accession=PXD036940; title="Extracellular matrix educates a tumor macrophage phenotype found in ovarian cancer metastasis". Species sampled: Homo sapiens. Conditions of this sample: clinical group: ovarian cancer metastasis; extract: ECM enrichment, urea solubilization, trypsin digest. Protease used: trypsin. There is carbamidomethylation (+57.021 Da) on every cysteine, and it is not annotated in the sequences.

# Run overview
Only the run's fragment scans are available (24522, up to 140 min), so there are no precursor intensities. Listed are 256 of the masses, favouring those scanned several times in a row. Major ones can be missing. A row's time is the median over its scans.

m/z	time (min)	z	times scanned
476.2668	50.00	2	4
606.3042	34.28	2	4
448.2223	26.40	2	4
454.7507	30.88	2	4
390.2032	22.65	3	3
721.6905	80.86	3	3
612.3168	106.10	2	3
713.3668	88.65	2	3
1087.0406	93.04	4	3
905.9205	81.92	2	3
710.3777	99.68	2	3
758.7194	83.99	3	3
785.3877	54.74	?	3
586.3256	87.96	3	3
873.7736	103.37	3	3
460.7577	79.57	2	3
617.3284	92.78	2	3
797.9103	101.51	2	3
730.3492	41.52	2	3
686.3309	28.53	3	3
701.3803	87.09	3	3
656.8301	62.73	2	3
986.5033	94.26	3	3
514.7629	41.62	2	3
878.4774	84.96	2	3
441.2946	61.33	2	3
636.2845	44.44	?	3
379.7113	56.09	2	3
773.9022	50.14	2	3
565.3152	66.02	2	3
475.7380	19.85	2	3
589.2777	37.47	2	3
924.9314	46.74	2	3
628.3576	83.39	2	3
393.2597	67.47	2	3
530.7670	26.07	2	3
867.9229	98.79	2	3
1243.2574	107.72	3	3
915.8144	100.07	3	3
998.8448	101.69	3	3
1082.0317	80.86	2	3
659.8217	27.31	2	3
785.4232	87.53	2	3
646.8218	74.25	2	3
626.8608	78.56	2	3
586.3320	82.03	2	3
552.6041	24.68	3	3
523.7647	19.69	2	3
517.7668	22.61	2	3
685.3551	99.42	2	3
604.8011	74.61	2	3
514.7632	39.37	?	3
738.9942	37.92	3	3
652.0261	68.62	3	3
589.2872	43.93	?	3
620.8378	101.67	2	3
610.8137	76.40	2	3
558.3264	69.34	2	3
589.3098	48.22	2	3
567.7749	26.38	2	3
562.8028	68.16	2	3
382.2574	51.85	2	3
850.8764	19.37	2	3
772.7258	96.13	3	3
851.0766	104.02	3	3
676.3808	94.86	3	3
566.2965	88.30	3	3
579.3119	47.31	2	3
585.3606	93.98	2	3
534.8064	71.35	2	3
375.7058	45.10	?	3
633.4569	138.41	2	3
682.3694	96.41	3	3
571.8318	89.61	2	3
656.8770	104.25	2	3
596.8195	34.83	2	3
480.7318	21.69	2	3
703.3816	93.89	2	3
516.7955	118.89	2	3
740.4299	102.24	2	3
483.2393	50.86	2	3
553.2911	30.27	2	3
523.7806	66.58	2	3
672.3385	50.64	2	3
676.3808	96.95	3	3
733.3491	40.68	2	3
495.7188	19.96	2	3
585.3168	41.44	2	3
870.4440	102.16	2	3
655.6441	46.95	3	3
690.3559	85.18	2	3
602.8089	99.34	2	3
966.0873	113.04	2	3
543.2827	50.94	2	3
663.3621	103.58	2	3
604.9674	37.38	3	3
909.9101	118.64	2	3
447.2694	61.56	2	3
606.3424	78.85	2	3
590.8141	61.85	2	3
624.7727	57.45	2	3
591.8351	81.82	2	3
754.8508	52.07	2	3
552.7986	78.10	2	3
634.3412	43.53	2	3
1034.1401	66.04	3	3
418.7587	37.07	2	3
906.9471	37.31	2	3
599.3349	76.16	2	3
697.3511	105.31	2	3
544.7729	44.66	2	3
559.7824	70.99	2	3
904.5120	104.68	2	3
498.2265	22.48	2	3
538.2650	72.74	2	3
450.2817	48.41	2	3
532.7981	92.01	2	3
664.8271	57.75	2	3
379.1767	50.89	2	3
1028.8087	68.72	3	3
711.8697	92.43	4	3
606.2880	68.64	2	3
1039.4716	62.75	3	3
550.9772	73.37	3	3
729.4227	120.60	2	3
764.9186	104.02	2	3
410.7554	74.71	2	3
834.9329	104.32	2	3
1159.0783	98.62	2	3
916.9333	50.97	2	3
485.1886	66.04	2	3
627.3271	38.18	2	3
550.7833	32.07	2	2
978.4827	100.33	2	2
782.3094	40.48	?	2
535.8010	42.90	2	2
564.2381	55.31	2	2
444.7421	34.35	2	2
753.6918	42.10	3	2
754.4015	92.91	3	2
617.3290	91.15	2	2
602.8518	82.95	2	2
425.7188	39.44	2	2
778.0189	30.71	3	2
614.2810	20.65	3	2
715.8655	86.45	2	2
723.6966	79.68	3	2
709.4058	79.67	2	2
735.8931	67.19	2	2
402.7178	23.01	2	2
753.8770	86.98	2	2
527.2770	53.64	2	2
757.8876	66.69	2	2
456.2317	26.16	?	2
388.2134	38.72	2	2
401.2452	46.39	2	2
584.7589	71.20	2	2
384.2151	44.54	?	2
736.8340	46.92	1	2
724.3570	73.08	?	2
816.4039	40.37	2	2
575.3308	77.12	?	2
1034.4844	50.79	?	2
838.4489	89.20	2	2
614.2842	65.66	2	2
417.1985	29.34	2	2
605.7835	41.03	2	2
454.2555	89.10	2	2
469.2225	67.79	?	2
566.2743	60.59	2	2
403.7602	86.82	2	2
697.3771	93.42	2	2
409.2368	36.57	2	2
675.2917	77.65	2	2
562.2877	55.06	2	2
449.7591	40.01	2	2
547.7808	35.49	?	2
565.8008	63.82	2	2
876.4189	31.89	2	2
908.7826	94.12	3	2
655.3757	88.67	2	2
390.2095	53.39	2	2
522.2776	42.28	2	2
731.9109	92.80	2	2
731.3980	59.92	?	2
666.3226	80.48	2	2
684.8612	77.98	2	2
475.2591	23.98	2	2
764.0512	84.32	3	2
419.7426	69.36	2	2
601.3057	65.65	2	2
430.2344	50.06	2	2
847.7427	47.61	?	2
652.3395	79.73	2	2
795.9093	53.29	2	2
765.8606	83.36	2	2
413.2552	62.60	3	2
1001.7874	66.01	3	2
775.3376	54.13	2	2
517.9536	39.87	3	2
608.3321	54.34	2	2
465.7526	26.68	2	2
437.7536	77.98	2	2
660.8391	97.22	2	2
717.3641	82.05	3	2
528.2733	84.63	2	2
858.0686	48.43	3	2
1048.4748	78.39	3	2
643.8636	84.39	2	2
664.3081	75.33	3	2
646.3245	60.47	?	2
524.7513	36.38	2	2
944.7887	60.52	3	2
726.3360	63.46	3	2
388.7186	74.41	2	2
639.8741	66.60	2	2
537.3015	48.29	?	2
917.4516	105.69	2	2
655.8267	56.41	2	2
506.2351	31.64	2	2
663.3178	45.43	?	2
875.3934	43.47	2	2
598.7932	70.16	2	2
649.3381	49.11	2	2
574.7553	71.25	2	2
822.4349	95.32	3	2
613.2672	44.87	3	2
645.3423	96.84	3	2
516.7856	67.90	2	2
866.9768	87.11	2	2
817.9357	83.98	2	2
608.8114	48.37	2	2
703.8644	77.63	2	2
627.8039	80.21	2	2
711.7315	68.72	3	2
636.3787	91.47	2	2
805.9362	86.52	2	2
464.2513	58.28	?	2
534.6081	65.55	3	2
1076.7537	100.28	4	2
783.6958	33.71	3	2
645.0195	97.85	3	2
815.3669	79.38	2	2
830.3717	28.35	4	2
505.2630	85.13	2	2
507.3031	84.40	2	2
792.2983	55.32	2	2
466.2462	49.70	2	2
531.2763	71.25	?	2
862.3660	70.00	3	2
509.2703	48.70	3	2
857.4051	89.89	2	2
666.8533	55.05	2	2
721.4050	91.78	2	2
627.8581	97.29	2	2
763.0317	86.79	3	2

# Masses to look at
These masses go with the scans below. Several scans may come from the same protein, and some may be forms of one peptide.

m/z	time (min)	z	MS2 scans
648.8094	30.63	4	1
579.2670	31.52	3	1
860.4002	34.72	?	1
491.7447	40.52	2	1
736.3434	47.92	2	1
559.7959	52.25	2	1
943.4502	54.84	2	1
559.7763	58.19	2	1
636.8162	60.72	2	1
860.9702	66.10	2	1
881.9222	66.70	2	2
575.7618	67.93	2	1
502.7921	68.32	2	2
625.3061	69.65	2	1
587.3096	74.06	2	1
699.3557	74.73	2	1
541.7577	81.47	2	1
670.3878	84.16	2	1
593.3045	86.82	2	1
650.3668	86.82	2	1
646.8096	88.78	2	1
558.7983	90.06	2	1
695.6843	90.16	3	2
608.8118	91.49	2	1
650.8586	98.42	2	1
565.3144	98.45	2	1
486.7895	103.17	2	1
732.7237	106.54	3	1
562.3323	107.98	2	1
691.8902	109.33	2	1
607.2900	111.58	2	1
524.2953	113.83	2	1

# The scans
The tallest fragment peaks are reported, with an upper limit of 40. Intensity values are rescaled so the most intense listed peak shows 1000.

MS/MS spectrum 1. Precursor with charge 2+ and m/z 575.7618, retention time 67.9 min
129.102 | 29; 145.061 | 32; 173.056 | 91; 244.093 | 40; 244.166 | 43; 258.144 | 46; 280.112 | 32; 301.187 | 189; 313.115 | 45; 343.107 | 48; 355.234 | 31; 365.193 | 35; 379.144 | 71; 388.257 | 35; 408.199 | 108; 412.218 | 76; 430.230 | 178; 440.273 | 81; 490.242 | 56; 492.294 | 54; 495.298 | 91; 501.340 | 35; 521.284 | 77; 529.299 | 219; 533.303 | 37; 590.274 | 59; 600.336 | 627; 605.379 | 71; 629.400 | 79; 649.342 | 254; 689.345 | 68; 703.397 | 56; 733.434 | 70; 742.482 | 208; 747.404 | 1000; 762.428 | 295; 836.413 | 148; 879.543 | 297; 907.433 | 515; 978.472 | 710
Peak assignments:
y2 +PK 244.166
y3 +G 301.187
y4 +E 430.230
y5 +V 529.299
y6 +A 600.336
y7 +F 747.404
y8 +C 907.433
y9 +A 978.472
b1 +[+43.0058]-E 173.056
b2 +A 244.093
y1-H2O 129.102
y4-H2O 412.218
a1 145.061
int. ACF 379.144
Ranking:
  [+43.0058]-EACFAVEGPK, probable
From: Albumin (ALB, P02769, Bos taurus), a common contaminant

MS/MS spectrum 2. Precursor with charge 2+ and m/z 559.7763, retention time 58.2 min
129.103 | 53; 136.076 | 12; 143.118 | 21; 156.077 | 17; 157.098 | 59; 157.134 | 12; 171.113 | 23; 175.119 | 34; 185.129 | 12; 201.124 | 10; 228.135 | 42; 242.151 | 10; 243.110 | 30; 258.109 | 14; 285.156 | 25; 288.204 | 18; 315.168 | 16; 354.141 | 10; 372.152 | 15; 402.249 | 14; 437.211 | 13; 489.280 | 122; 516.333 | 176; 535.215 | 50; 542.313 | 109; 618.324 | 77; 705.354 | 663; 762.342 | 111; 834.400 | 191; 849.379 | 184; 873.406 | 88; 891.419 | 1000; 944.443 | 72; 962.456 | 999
Peak assignments:
y1 +R 175.119
y2 +L 288.204
y3 +N 402.249
y4 +S 489.280
y5 +E 618.324
y6 +S 705.354
y7 +E 834.400
y8 +G 891.419
y9 +A 962.456
b1 +[+43.0058]-L 157.098
b2 +A 228.135
b3 +G 285.156
b9 944.443
y8-H2O 873.406
y8-H2O(2+) 437.211
a1 129.103
int. AGE 258.109
int. SNL 315.168
Ranking:
  [+43.0058]-LAGESESNLR, favoured
From: Transitional endoplasmic reticulum ATPase (VCP, P55072), if the peptide is right

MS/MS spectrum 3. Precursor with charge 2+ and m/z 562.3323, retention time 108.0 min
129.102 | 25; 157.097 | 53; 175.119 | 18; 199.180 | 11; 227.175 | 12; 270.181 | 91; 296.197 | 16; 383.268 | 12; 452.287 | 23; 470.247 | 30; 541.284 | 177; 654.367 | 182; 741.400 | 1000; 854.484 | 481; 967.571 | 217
Peak assignments:
y1 +R 175.119
y4 +TGH 470.247
y5 +A 541.284
y6 +L 654.367
y7 +S 741.400
y8 +I 854.484
y9 +L 967.571
b1 +[+43.0058]-I 157.097
b2 +L 270.181
b3 +I 383.268
b4-H2O 452.287
a1 129.102
int. LI-CO 199.180
int. LI 227.175
Ranking:
  [+43.0058]-ILISLATGHR, probable
From: Annexin A6 (ANXA6, P08133)

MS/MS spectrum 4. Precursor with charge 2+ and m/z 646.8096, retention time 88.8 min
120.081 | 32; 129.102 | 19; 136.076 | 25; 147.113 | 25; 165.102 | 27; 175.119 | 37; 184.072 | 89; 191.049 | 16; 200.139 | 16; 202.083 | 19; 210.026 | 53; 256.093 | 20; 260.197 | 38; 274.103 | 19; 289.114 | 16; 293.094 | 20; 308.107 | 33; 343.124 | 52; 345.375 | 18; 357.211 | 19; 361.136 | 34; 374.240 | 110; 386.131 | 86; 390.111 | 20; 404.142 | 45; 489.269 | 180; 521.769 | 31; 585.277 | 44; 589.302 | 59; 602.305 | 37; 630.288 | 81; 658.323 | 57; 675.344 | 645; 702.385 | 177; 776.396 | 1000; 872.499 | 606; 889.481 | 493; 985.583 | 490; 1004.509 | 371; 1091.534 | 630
Peak assignments:
y1 +K 147.113
y2 +L 260.197
y3 +N 374.240
y4 +D 489.269
y5 +W 675.344
y6 +T 776.396
y7 +L 889.481
y8 +D 1004.509
y9 +S 1091.534
b2 +[+43.0058]-SA 202.083
b3 +S 289.114
b4 +D 404.142
y1-H2O 129.102
y3-NH3 357.211
y5-NH3 658.323
b2-H2O 184.072
b4-H2O 386.131
int. ASD-H2O 256.093
int. ASD 274.103
Ranking:
  [+43.0058]-SASDLTWDNLK, probable
From: Serotransferrin (TF, P02787)

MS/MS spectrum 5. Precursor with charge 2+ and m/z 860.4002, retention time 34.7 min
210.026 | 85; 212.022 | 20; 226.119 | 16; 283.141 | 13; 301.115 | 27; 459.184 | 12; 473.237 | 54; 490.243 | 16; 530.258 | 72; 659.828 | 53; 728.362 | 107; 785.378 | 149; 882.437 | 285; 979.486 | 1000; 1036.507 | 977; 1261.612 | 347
Peak assignments:
y5 473.237
y6 +G 530.258
y8 +PT 728.362
y9 +G 785.378
y10 +P 882.437
y11 +P 979.486
y11(2+) 490.243
y12 +G 1036.507
y14 +PQ 1261.612
y15(2+) +G 659.828
b3 +NGE 301.115
b5 +TG 459.184
int. PQ 226.119
int. GPQ 283.141
Ranking:
  NGETGPQGPPGPTGPGGDK, secure
From: Collagen alpha-1(III) chain (COL3A1, P02461)

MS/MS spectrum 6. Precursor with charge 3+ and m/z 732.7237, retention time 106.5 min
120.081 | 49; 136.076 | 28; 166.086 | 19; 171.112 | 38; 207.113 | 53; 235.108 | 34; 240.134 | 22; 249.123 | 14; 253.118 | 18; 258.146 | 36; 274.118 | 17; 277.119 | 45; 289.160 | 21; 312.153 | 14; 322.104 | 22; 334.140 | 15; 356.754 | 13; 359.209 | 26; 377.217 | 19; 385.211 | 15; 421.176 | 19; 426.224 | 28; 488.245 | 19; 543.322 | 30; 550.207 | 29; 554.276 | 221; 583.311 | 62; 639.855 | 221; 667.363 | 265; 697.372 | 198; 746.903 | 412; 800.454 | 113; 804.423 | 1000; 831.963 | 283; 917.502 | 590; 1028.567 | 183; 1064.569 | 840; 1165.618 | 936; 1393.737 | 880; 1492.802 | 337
Peak assignments:
y2 +NR 289.160
y3 +H 426.224
y4 +Q 554.276
y5 +L 667.363
y6 +H 804.423
y7 +I 917.502
y8 +F 1064.569
y9 +T 1165.618
y9(2+) 583.311
y10(2+) +L 639.855
y11 +N[+0.9840] 1393.737
y11(2+) 697.372
y12 +V 1492.802
y12(2+) 746.903
y14(2+) +GL 831.963
b2 +LG 171.112
b3 +S 258.146
b3-H2O 240.134
int. SF-CO 207.113
int. SF 235.108
int. TF 249.123
int. FE 277.119
int. FEG 334.140
immonium F 120.081
Ranking:
  LGSFEGLVN[+0.9840]LTFIHLQHNR, secure
From: Lumican (LUM, P51884)

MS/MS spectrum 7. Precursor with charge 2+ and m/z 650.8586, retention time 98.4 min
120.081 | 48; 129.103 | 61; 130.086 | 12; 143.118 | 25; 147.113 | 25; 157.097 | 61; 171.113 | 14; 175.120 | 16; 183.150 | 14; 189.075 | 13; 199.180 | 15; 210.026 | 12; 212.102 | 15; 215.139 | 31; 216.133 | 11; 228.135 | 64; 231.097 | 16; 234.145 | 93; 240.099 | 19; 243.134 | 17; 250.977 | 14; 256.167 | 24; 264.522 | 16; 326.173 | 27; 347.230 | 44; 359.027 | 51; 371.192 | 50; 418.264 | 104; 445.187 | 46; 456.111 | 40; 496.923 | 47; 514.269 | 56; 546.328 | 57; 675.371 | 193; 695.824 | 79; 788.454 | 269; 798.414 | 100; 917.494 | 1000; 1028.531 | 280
Peak assignments:
y1 +K 147.113
y2 +S 234.145
y3 +I 347.230
y4 +A 418.264
y5 +Q 546.328
y6 +Q[+0.9840] 675.371
y7 +L 788.454
y8 +E 917.494
b2 +GV 157.097
b3 +V 256.167
y1-NH3 130.086
y2-H2O 216.133
y9-NH3 1028.531
y9-H2O(2+) 514.269
a2 129.103
int. EL-CO 215.139
int. VQ 228.135
int. EL 243.134
int. QEL 371.192
Ranking:
  GVVQELQ[+0.9840]QAISK, probable
From: Elongation factor 1-delta (EEF1D, P29692)

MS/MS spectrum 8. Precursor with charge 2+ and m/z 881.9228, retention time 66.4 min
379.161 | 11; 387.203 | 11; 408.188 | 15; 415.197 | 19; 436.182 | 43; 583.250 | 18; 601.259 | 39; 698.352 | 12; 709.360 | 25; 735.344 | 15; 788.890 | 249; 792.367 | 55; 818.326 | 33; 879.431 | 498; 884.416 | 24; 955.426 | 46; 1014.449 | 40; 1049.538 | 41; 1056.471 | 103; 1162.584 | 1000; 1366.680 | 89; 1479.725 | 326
Peak assignments:
y7 709.360
y9 +P[+15.9949]G 879.431
y11 +GL 1049.538
y12 +P[+15.9949] 1162.584
y14 +GF 1366.680
y15 +P[+15.9949] 1479.725
y16(2+) +P 788.890
b6 601.259
b9 +P[+15.9949]GL 884.416
b4-H2O 379.161
b5-H2O 436.182
b6-H2O 583.250
int. PP[+15.9949]GF 415.197
Ranking:
  EGPP[+15.9949]GFP[+15.9949]GLP[+15.9949]GPP[+15.9949]GPP[+15.9949]GR, outside chance
From: Collagen alpha-1(XVIII) chain (COL18A1, P39060), if the peptide is right

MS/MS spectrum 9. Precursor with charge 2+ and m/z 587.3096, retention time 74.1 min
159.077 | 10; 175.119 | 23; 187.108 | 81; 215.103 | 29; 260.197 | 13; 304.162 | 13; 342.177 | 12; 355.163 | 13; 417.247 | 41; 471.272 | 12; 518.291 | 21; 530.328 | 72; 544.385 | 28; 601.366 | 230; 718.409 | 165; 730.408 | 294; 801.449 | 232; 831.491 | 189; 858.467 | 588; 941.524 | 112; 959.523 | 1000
Peak assignments:
y1 +R 175.119
y2 +E 304.162
y3 +L 417.247
y4 +L 530.328
y5 +A 601.366
y6 +E 730.408
y7 +A 801.449
y8 +G 858.467
y9 +T 959.523
b2 +DV 215.103
b4-H2O 355.163
a2 187.108
int. TG 159.077
Ranking:
  DVTGAEALLER, secure
From: Spectrin alpha chain, non-erythrocytic 1 (SPTAN1, Q13813)

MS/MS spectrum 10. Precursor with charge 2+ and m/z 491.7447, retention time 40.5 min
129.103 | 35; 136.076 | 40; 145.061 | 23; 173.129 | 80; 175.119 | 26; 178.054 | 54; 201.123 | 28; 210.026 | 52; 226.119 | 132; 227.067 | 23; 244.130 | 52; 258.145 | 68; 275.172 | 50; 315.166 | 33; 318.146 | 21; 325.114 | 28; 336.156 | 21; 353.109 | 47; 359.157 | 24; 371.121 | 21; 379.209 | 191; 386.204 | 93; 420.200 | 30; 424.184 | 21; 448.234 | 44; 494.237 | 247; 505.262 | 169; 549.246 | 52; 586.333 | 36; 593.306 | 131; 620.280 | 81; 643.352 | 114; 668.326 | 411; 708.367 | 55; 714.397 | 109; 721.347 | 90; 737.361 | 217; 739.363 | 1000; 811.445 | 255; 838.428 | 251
Peak assignments:
y2 +QK 275.172
y4 +TE 505.262
y5 +Y 668.326
y6 +A 739.363
y7 +V 838.428
b1 +[+43.0058]-T 145.061
b2 +V 244.130
b3 +A 315.166
y1-H2O 129.103
y2-NH3 258.145
y3-H2O 386.204
y6-H2O 721.347
b2-H2O 226.119
int. AYT-H2O 318.146
int. AYT 336.156
int. TEQ 359.157
immonium Y 136.076
Ranking:
  [+43.0058]-TVAYTEQK, probable
From: Protein disulfide-isomerase A3 (PDIA3, P30101)

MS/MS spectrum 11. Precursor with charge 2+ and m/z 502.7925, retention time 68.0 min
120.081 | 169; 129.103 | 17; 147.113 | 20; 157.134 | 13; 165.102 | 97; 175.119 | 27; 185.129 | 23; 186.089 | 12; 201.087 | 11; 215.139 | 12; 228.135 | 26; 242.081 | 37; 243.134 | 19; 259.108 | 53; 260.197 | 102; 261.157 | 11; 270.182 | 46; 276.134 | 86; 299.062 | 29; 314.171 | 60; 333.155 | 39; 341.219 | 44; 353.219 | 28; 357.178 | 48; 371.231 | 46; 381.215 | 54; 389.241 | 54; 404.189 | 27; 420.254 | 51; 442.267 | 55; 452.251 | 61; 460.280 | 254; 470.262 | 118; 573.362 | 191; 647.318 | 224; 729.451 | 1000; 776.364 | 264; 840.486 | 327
Peak assignments:
y1 +K 147.113
y2 +L 260.197
y3 +E 389.241
y4 +A 460.280
y5 +I 573.362
y7 +GV 729.451
b2 +FQ 276.134
b3 +G 333.155
y1-H2O 129.103
y3-H2O 371.231
y4-H2O 442.267
y8-NH3 840.486
y8-H2O(2+) 420.254
b2-NH3 259.108
int. IA-CO 157.134
int. IA 185.129
int. QG 186.089
int. AE 201.087
int. EL-CO 215.139
int. EL 243.134
int. GVI 270.182
int. IAE 314.171
int. GVIA 341.219
immonium F 120.081
Ranking:
  FQGVIAELK, secure
From: Collagen alpha-1(XVIII) chain (COL18A1, P39060)

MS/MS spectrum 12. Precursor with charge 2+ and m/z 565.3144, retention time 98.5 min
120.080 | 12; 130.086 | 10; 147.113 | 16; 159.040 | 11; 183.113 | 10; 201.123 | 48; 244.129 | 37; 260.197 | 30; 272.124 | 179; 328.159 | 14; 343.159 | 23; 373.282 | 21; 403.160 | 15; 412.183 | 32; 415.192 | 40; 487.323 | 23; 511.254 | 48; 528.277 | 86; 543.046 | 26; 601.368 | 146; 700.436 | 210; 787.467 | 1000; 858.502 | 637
Peak assignments:
y1 +K 147.113
y2 +L 260.197
y3 +L 373.282
y4 +N 487.323
y5 +N 601.368
y6 +V 700.436
y7 +S 787.467
y8 +A 858.502
b1 +[+43.0058]-D 159.040
b2 +L 272.124
b3 +A 343.159
y1-NH3 130.086
b4-H2O 412.183
b5-H2O 511.254
a2 244.129
int. VNN 328.159
int. SVNN 415.192
Ranking:
  [+43.0058]-DLASVNNLLK, probable
From: Spectrin alpha chain, non-erythrocytic 1 (SPTAN1, Q13813)

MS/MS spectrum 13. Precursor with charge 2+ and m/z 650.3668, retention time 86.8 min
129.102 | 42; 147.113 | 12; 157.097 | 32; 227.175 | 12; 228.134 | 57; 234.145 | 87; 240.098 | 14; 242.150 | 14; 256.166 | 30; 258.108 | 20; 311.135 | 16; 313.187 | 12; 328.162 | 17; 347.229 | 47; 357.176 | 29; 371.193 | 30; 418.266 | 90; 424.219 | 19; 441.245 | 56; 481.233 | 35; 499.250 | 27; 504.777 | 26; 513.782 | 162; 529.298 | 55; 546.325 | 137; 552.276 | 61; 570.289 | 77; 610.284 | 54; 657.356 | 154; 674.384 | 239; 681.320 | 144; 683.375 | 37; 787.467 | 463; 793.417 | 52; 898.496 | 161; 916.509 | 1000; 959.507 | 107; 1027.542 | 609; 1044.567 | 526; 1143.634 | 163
Against scan 7, the neutral mass is about 0.98 Da lighter. Recurring here: that scan's b2, b3, y1, y2, y3, y4 and y5. Moved by the same mass: that scan's y6 to 674.384, y7 to 787.467, y8 to 916.509.
Peak assignments:
y1 +K 147.113
y2 +S 234.145
y3 +I 347.229
y4 +A 418.266
y5 +Q 546.325
y6 +Q 674.384
y7 +L 787.467
y8 +E 916.509
y9 +Q 1044.567
y10 +V 1143.634
b2 +GV 157.097
b3 +V 256.166
y5-NH3 529.298
y6-NH3 657.356
y8-H2O 898.496
y9-NH3 1027.542
y9-H2O(2+) 513.782
a2 129.102
int. VQ 228.134
int. QE-H2O 240.098
int. LQ 242.150
int. QE 258.108
int. QAI 313.187
int. QQA 328.162
int. VQE 357.176
int. QEL 371.193
int. LQQA 441.245
int. QELQ 499.250
Ranking:
  GVVQELQQAISK, secure
From: Elongation factor 1-delta (EEF1D, P29692)

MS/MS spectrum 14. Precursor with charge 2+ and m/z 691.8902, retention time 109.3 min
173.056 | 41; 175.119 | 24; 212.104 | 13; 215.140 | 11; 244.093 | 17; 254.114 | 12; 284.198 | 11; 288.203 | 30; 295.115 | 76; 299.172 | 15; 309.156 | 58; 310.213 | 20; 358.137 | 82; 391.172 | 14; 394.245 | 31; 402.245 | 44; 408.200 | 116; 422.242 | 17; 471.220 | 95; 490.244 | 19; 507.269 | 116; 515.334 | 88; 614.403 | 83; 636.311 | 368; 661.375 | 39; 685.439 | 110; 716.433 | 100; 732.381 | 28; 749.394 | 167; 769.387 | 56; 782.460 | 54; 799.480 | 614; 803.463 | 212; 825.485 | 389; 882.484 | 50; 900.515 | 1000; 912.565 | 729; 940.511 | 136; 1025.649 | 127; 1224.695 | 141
Peak assignments:
y1 +R 175.119
y3 +VQ 402.245
y4 +I 515.334
y5 +V 614.403
y6 +A 685.439
y7 +N 799.480
y8 +L 912.565
y9 +L 1025.649
b1 +[+43.0058]-E 173.056
b2 +A 244.093
b3 +N 358.137
b4 +L 471.220
b7 +LNA 769.387
y7-NH3 782.460
int. AVI 284.198
int. ANL 299.172
Ranking:
  [+43.0058]-EANLLNAVIVQR, probable
From: NSFL1 cofactor p47 (NSFL1C, Q9UNZ2)

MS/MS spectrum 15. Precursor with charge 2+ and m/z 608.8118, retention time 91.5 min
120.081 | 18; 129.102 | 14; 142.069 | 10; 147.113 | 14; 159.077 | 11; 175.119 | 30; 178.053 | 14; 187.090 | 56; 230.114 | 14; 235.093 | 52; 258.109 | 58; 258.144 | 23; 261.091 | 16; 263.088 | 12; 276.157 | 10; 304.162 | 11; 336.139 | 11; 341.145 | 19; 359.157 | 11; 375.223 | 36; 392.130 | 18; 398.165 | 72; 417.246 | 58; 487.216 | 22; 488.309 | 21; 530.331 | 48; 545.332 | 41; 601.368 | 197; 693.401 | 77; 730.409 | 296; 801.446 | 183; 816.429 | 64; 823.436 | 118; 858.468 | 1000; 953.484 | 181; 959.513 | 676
Compared with scan 9, the neutral mass is about 43.00 Da heavier. Recurring here: scan 9's y2, y3, y4, y5, y6, y7, y8 and y9. Moved by the same mass: scan 9's b2 to 258.109.
Peak assignments:
y1 +R 175.119
y2 +E 304.162
y3 +L 417.246
y4 +L 530.331
y5 +A 601.368
y6 +E 730.409
y7 +A 801.446
y8 +G 858.468
y9 +T 959.513
b2 +[+43.0058]-DV 258.109
b3 +T 359.157
b5 +GA 487.216
b3-H2O 341.145
b4-H2O 398.165
a2 230.114
int. TG 159.077
int. VTG 258.144
Ranking:
  [+43.0058]-DVTGAEALLER, probable
From: Spectrin alpha chain, non-erythrocytic 1 (SPTAN1, Q13813)

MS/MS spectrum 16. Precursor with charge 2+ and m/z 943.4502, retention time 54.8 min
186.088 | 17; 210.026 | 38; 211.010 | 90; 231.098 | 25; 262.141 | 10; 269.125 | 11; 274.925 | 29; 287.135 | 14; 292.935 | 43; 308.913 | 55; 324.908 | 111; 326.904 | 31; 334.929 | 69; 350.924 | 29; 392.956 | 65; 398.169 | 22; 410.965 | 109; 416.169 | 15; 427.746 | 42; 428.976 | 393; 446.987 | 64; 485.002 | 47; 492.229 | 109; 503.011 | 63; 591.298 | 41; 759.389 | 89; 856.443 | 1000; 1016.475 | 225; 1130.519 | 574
Peak assignments:
y2 +N[+0.9840]K 262.141
y4 +TE 492.229
y5 +V 591.298
y7 +PA 759.389
y8 +P 856.443
y9 +C 1016.475
y10 +N 1130.519
b2 +GQ 186.088
b3 +T 287.135
b3-H2O 269.125
b4-H2O 398.169
int. TE 231.098
Ranking:
  GQTEIQVNCPPAVTEN[+0.9840]K, secure
From: Synaptophysin-like protein 1 (SYPL1, Q16563)

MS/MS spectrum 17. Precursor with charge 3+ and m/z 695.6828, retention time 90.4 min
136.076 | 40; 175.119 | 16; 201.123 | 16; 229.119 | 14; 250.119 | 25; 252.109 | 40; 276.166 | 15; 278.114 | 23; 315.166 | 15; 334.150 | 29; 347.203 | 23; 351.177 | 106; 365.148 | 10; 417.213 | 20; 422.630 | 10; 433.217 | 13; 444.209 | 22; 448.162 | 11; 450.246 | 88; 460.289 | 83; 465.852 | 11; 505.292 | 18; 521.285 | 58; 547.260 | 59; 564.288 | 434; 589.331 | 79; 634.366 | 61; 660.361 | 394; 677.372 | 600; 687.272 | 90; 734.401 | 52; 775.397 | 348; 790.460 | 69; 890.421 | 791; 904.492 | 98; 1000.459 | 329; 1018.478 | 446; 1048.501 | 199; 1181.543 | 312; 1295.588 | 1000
Peak assignments:
y1 +R 175.119
y2 +T 276.166
y3 +A 347.203
y4 +L 460.289
y5 +E 589.331
y6 +A 660.361
y7 +D 775.397
y8 +D 890.421
y9 +Q 1018.478
y10 +Y 1181.543
y11 +N 1295.588
b2 +[+43.0058]-HA 252.109
b3 +V 351.177
b4 +V 450.246
b5 +N 564.288
b6 +L 677.372
b7 +I 790.460
b8 +N 904.492
y9-H2O 1000.459
b5-NH3 547.260
int. NY-CO 250.119
int. NY 278.114
immonium Y 136.076
Ranking:
  [+43.0058]-HAVVNLINYQDDAELATR, probable
From: Catenin beta-1 (CTNNB1, P35222)

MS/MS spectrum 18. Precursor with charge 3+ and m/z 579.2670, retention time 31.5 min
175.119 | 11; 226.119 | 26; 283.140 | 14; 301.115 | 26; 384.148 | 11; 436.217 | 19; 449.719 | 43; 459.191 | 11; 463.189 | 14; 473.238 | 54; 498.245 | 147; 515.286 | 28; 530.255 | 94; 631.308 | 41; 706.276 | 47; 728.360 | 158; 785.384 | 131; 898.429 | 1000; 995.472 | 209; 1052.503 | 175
Compared with scan 5, the neutral mass is about 15.99 Da heavier. The peaks in common include scan 5's b3, y5, y6, y8 and y9. Shifted by that mass, divided by the ion's charge: that scan's y10 to 898.429, y11(2+) to 498.245, y12 to 1052.503.
Peak assignments:
y5 473.238
y6 +G 530.255
y7 +T 631.308
y8 +P 728.360
y9 +G 785.384
y10 +P[+15.9949] 898.429
y10(2+) 449.719
y11(2+) +P 498.245
y12 +G 1052.503
b3 +NGE 301.115
b4-H2O 384.148
int. PQ 226.119
int. GPQ 283.140
Ranking:
  NGETGPQGPP[+15.9949]GPTGPGGDK, probable
From: Collagen alpha-1(III) chain (COL3A1, P02461)

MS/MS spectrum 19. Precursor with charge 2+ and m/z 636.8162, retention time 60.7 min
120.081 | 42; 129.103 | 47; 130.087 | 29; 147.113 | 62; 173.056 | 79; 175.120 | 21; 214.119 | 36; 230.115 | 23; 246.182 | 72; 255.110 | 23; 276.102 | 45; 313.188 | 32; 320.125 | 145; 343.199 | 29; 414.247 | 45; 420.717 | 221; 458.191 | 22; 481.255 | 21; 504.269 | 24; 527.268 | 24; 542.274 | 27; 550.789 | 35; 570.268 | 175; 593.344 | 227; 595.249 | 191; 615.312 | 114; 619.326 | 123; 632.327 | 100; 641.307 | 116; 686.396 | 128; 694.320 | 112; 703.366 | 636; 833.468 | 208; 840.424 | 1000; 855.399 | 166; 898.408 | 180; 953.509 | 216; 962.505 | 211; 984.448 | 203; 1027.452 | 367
Peak assignments:
y1 +K 147.113
y2 +V 246.182
y4 +EE 504.269
y5 +Q 632.327
y6 +A 703.366
y7 +H 840.424
y7(2+) 420.717
y8 +L 953.509
y9(2+) +F 550.789
b1 +[+43.0058]-E 173.056
b2 +F 320.125
b4 +LH 570.268
b5 +A 641.307
b7 +QE 898.408
b8 +E 1027.452
y1-H2O 129.103
y1-NH3 130.087
y9-NH3(2+) 542.274
int. AQEE 458.191
immonium F 120.081
Ranking:
  [+43.0058]-EFLHAQEEVK, probable
From: 26S proteasome regulatory subunit 6B (PSMC4, P43686)

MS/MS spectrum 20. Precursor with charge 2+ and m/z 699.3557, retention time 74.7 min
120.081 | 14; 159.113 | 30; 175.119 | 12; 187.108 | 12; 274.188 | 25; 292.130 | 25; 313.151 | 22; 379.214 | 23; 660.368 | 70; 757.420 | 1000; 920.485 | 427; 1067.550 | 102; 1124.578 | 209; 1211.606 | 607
Peak assignments:
y1 +R 175.119
y2 +V 274.188
y6 660.368
y7 +P 757.420
y7(2+) 379.214
y8 +Y 920.485
y9 +F 1067.550
y10 +G 1124.578
y11 +S 1211.606
b2 +SV 187.108
b4-H2O 313.151
a2 159.113
int. SGF 292.130
immonium F 120.081
Ranking:
  SVSGFYPGSIEVR, secure
From: HLA class II histocompatibility antigen, DRB1 beta chain (HLA-DRB1, P01911) (or a close relative)

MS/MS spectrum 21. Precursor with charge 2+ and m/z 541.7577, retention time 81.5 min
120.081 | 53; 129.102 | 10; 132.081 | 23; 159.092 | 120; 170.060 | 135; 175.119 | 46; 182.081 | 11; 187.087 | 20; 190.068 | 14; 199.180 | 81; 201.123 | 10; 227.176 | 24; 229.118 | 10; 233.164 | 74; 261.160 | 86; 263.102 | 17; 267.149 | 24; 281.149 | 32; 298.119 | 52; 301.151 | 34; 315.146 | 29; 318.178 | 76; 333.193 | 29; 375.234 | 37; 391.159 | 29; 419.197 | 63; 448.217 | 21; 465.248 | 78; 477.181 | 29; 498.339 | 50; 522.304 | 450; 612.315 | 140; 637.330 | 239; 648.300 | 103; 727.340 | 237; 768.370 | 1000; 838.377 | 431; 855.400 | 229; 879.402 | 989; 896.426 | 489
Peak assignments:
y1 +R 175.119
y3 +TV 375.234
y4 +F 522.304
y5 +N[+0.9840] 637.330
y6 +M 768.370
y7 +Q 896.426
b2 +WQ 315.146
y7-NH3 879.402
b2-NH3 298.119
int. TV 201.123
int. N[+0.9840]F 263.102
immonium F 120.081
immonium W 159.092
Ranking:
  WQMN[+0.9840]FTVR, secure
From: Lysosome-associated membrane glycoprotein 2 (LAMP2, P13473)

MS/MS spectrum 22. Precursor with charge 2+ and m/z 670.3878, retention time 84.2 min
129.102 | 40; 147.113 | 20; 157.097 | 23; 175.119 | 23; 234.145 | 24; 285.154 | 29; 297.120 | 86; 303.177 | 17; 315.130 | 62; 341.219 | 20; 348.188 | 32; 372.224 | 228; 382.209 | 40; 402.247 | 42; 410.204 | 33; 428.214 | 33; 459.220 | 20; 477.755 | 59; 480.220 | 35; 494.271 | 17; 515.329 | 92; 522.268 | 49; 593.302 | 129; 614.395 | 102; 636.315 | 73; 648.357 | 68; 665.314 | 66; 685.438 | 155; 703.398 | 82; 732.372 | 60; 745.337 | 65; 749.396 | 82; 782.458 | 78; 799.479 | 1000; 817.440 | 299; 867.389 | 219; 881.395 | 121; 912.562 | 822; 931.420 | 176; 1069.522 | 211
Compared with scan 14, the neutral mass is about 43.00 Da lighter. Shared peaks include that scan's y1, y3, y4, y5, y6, y7 and y8. Moved by the same mass: that scan's b3 to 315.130, b4 to 428.214.
Peak assignments:
y1 +R 175.119
y2 +Q 303.177
y3 +V 402.247
y4 +I 515.329
y5 +V 614.395
y6 +A 685.438
y7 +N 799.479
y8 +L 912.562
b3 +EAN 315.130
b4 +L 428.214
y7-NH3 782.458
b3-H2O 297.120
b4-H2O 410.204
int. NAV 285.154
int. NLL 341.219
Ranking:
  EANLLNAVIVQR, secure
From: NSFL1 cofactor p47 (NSFL1C, Q9UNZ2)

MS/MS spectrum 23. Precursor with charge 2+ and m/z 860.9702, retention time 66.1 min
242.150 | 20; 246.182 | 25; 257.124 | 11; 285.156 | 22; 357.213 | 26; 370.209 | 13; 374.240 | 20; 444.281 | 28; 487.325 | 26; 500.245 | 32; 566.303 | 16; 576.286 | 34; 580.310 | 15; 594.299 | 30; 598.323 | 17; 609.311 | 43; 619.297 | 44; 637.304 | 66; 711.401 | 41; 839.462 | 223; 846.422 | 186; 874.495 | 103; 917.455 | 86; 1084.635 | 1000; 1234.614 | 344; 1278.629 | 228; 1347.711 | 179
Peak assignments:
y2 +VK 246.182
y3 +Q 374.240
y4 +I 487.325
y8 874.495
y10 +PL 1084.635
b2 +[+43.0058]-LQ 285.156
b4 +QS 500.245
b5 +H 637.304
b11 1234.614
b12 +I 1347.711
y3-NH3 357.213
b5-H2O 619.297
b8-NH3 917.455
a5 609.311
int. QI 242.150
int. QQ 257.124
int. QIQ 370.209
int. PLSATQ 598.323
Ranking:
  [+43.0058]-LQQSHPLSATQIQVK, favoured
From: Spectrin alpha chain, non-erythrocytic 1 (SPTAN1, Q13813), if the peptide is right

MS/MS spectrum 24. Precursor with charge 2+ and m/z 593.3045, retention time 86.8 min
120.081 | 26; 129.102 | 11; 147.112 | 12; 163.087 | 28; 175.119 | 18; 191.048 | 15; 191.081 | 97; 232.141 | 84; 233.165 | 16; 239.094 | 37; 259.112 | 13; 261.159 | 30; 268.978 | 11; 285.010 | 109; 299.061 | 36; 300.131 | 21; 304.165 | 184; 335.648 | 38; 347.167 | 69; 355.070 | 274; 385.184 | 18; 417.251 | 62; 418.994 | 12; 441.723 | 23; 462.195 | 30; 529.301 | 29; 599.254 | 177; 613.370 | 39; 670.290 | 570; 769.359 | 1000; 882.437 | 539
Peak assignments:
y1 +R 175.119
y2 +G 232.141
y3 +D 347.167
y4 +D 462.195
y5 +H 599.254
y5(2+) 300.131
y6 +A 670.290
y6(2+) 335.648
y7 +V 769.359
y7(2+) 385.184
y8 +I 882.437
y8(2+) 441.723
b1 +[+43.0058]-F 191.081
b2 +L 304.165
b3 +I 417.251
a1 163.087
immonium F 120.081
Ranking:
  [+43.0058]-FLIVAHDDGR, probable
From: Fascin (FSCN1, Q16658)

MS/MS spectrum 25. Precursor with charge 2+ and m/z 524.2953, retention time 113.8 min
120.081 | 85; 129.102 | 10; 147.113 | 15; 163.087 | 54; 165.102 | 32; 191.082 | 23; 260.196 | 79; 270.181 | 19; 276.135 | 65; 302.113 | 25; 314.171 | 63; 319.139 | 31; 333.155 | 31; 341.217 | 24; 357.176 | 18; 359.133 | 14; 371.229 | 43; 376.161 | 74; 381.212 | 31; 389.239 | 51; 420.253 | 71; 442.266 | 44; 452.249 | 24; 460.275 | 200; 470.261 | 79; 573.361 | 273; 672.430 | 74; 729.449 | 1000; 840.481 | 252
Relative to scan 11, this peptide measures about 43.01 Da heavier. The peaks in common include that scan's y1, y2, y3, y4, y5 and y7. Shifted by that mass: that scan's b2 to 319.139, b3 to 376.161.
Peak assignments:
y1 +K 147.113
y2 +L 260.196
y3 +E 389.239
y4 +A 460.275
y5 +I 573.361
y6 +V 672.430
y7 +G 729.449
b1 +[+43.0058]-F 191.082
b2 +Q 319.139
b3 +G 376.161
y1-H2O 129.102
y3-H2O 371.229
y4-H2O 442.266
y8-NH3 840.481
y8-H2O(2+) 420.253
b2-NH3 302.113
b3-NH3 359.133
a1 163.087
int. GVI 270.181
int. IAE 314.171
int. GVIA 341.217
immonium F 120.081
Ranking:
  [+43.0058]-FQGVIAELK, favoured
From: Collagen alpha-1(XVIII) chain (COL18A1, P39060), if the peptide is right

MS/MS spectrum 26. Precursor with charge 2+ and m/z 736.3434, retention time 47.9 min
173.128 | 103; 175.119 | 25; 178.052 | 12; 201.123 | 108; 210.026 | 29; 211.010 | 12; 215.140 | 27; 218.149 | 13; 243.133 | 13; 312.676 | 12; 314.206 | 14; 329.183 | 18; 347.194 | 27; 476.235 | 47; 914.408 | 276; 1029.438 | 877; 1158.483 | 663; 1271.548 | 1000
Peak assignments:
y2 +AK 218.149
y3 +E 347.194
y4 +E 476.235
y8 914.408
y9 +N[+0.9840] 1029.438
y10 +E 1158.483
y11 +L 1271.548
b2 +TV 201.123
b3 +L 314.206
y3-H2O 329.183
a2 173.128
int. LE-CO 215.140
int. LE 243.133
Ranking:
  TVLEN[+0.9840]STSYEEAK, secure
From: Acid ceramidase (ASAH1, Q13510)

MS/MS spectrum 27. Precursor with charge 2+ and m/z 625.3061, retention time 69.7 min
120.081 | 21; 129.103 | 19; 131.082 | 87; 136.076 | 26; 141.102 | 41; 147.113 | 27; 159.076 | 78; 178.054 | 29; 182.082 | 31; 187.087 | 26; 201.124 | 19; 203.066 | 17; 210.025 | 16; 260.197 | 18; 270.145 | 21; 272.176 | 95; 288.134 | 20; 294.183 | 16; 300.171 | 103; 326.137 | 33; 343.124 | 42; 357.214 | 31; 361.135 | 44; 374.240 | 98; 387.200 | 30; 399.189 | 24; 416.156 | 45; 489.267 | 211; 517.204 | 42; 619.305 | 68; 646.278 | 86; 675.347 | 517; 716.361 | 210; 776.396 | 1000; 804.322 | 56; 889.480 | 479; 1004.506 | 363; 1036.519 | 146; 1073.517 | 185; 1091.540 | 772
Relative to scan 4, the neutral mass is about 43.01 Da lighter. The peaks in common include that scan's y2, y3, y4, y5, y6, y7, y8 and y9. Moved by the same mass: scan 4's b2 to 159.076, b4 to 361.135.
Peak assignments:
y1 +K 147.113
y2 +L 260.197
y3 +N 374.240
y4 +D 489.267
y5 +W 675.347
y6 +T 776.396
y7 +L 889.480
y8 +D 1004.506
y9 +S 1091.540
b2 +SA 159.076
b4 +SD 361.135
y1-H2O 129.103
y3-NH3 357.214
y9-H2O 1073.517
b4-H2O 343.124
a2 131.082
int. SD 203.066
int. TW 288.134
int. WDN 416.156
int. TWDN 517.204
Ranking:
  SASDLTWDNLK, secure
From: Serotransferrin (TF, P02787)

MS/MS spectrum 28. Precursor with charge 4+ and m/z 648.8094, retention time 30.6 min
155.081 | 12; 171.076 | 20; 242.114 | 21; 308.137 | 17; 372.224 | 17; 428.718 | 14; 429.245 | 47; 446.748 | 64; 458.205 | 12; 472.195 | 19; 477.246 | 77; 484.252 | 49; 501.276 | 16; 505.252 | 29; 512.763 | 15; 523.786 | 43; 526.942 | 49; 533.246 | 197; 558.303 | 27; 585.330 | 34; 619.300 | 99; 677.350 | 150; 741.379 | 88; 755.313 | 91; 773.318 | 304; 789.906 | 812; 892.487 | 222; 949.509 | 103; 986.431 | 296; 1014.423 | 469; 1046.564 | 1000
Peak assignments:
y4 372.224
y5 +G 429.245
y10 892.487
y10(2+) 446.748
y11 +G 949.509
y12 +P 1046.564
y12(2+) 523.786
y15(2+) +P[+15.9949]GH 677.350
y17(2+) +GA 741.379
y18(2+) +P 789.906
y18(3+) 526.942
b8 773.318
b10(2+) +P[+15.9949]G 472.195
b11 +A 1014.423
b8-H2O 755.313
a11 986.431
int. PG 155.081
int. P[+15.9949]G 171.076
int. P[+15.9949]GA 242.114
int. P[+15.9949]GH 308.137
int. PGAP[+15.9949]GH 533.246
Ranking:
  GDRGENGSP[+15.9949]GAPGAP[+15.9949]GHPGPP[+15.9949]GPVGPAGK, outside chance
From: Collagen alpha-1(III) chain (COL3A1, P02461), if the peptide is right

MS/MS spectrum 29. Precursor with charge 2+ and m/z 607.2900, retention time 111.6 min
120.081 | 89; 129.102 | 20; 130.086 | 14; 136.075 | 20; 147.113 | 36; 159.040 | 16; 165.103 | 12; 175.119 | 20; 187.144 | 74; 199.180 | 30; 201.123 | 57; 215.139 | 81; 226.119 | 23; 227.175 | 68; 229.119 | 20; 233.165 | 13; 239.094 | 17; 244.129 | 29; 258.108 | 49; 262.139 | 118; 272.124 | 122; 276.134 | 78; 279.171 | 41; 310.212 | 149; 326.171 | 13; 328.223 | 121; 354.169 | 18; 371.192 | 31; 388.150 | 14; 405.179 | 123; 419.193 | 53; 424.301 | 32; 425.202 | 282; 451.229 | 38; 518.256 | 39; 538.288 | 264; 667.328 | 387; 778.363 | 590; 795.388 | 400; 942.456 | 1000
Peak assignments:
y1 +K 147.113
y2 +D 262.139
y3 +Y 425.202
y4 +I 538.288
y5 +E 667.328
y6 +Q 795.388
y7 +F 942.456
b1 +[+43.0058]-D 159.040
b2 +I 272.124
b3 +F 419.193
y1-H2O 129.102
y1-NH3 130.086
y6-NH3 778.363
a2 244.129
int. QE 258.108
int. FQ 276.134
int. QEI 371.192
int. FQE 405.179
immonium F 120.081
immonium Y 136.075
Ranking:
  [+43.0058]-DIFQEIYDK, probable
From: Isocitrate dehydrogenase [NADP] cytoplasmic (IDH1, O75874)

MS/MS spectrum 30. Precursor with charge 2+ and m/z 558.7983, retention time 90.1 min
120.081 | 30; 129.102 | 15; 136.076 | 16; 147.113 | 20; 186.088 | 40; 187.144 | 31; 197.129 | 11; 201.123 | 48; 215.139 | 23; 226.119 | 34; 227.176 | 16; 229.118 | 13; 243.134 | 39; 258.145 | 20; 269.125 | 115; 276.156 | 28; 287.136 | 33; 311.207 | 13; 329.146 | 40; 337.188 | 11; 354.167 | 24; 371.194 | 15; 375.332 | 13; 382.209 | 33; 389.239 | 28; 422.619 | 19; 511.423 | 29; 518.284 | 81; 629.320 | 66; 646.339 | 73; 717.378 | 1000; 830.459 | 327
Peak assignments:
y1 +K 147.113
y2 +E 276.156
y3 +L 389.239
y4 +E 518.284
y6 +QA 717.378
y7 +L 830.459
b3 +QSA 287.136
y1-H2O 129.102
y2-H2O 258.145
b3-H2O 269.125
b4-H2O 382.209
int. EL-CO 215.139
int. EL 243.134
int. QAE 329.146
Ranking:
  QSALQAELEK, probable
  QSALAQELEK, outside chance
From: Centriolin (CNTRL, Q7Z7A1)

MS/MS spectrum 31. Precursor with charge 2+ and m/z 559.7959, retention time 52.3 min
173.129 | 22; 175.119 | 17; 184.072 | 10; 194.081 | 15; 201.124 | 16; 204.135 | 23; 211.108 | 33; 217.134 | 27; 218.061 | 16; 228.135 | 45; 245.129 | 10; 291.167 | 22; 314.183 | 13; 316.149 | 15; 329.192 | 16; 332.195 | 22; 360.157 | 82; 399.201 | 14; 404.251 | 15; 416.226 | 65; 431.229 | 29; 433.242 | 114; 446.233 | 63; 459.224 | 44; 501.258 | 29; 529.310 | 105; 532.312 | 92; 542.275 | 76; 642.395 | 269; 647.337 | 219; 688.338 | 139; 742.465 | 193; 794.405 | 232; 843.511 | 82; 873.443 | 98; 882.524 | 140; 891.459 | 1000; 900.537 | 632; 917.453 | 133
Peak assignments:
y2 +GK 204.135
y3 +Q 332.195
y4 +T 433.242
y5 +V 532.312
y6 +N[+0.9840] 647.337
y7 +F 794.405
y8 +P 891.459
y8(2+) 446.233
b2 +VQ 228.135
y3-H2O 314.183
y8-H2O 873.443
y9-H2O(2+) 501.258
b2-NH3 211.108
int. VT-CO 173.129
int. VT 201.124
int. PF-CO 217.134
int. PF 245.129
int. N[+0.9840]VT 316.149
int. PFN[+0.9840] 360.157
int. PFN[+0.9840]V 459.224
Ranking:
  VQPFN[+0.9840]VTQGK, secure
From: Lysosome-associated membrane glycoprotein 2 (LAMP2, P13473)

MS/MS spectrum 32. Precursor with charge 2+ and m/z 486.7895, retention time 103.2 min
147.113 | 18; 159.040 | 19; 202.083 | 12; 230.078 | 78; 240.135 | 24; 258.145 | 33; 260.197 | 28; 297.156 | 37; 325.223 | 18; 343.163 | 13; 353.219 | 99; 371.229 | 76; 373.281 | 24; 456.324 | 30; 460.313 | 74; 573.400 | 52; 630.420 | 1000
Peak assignments:
y1 +K 147.113
y2 +L 260.197
y3 +L 373.281
y4 +S 460.313
y5 +I 573.400
y6 +G 630.420
b1 +[+43.0058]-D 159.040
b2 +A 230.078
b3 +I 343.163
a2 202.083
int. GIS-H2O 240.135
int. GIS 258.145
int. IGIS 371.229
Ranking:
  [+43.0058]-DAIGISLLK, probable
From: N-acylneuraminate cytidylyltransferase (CMAS, Q8NFW8)

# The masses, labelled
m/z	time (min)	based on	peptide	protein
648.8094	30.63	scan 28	GDRGENGSP[+15.9949]GAPGAP[+15.9949]GHPGPP[+15.9949]GPVGPAGK (only a guess)	COL3A1, if the peptide is right
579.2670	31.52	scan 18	NGETGPQGPP[+15.9949]GPTGPGGDK	COL3A1
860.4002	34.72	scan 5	NGETGPQGPPGPTGPGGDK	COL3A1
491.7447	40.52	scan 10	[+43.0058]-TVAYTEQK	PDIA3
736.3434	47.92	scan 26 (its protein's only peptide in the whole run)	TVLEN[+0.9840]STSYEEAK	ASAH1 (rests on one peptide)
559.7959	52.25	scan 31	VQPFN[+0.9840]VTQGK	LAMP2
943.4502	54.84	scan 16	GQTEIQVNCPPAVTEN[+0.9840]K	SYPL1
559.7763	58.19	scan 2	[+43.0058]-LAGESESNLR (uncertain)	VCP, if the peptide is right
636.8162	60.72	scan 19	[+43.0058]-EFLHAQEEVK	PSMC4
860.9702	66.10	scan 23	[+43.0058]-LQQSHPLSATQIQVK (uncertain)	SPTAN1, if the peptide is right
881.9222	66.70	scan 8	EGPP[+15.9949]GFP[+15.9949]GLP[+15.9949]GPP[+15.9949]GPP[+15.9949]GR (only a guess)	COL18A1, if the peptide is right
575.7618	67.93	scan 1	[+43.0058]-EACFAVEGPK	ALB of Bos taurus, a contaminant
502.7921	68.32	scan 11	FQGVIAELK	COL18A1
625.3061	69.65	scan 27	SASDLTWDNLK	TF
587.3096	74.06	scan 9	DVTGAEALLER	SPTAN1
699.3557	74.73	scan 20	SVSGFYPGSIEVR	HLA-DRB1 (or a close relative)
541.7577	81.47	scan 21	WQMN[+0.9840]FTVR	LAMP2
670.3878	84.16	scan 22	EANLLNAVIVQR	NSFL1C
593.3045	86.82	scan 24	[+43.0058]-FLIVAHDDGR	FSCN1
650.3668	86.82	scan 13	GVVQELQQAISK	EEF1D
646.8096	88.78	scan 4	[+43.0058]-SASDLTWDNLK	TF
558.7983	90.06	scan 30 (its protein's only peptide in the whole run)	QSALQAELEK	CNTRL (rests on one peptide)
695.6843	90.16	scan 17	[+43.0058]-HAVVNLINYQDDAELATR	CTNNB1
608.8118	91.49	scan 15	[+43.0058]-DVTGAEALLER	SPTAN1
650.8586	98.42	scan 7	GVVQELQ[+0.9840]QAISK	EEF1D
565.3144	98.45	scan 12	[+43.0058]-DLASVNNLLK	SPTAN1
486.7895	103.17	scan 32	[+43.0058]-DAIGISLLK	CMAS
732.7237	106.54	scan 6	LGSFEGLVN[+0.9840]LTFIHLQHNR	LUM
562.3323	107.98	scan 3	[+43.0058]-ILISLATGHR	ANXA6
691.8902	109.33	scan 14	[+43.0058]-EANLLNAVIVQR	NSFL1C
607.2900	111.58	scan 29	[+43.0058]-DIFQEIYDK	IDH1
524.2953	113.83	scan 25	[+43.0058]-FQGVIAELK (uncertain)	COL18A1, if the peptide is right

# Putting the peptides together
- Scans 9, 12 and 15: 2 peptides of Spectrin alpha chain, non-erythrocytic 1 (SPTAN1, Q13813). These scans cover residues 1370-1380 and 1689-1698 of its 2472 residues. Scan 23 may belong here too.
- Scans 21 and 31: 2 peptides of Lysosome-associated membrane glycoprotein 2 (LAMP2, P13473). These scans cover residues 46-53 and 352-361 of its 410 residues.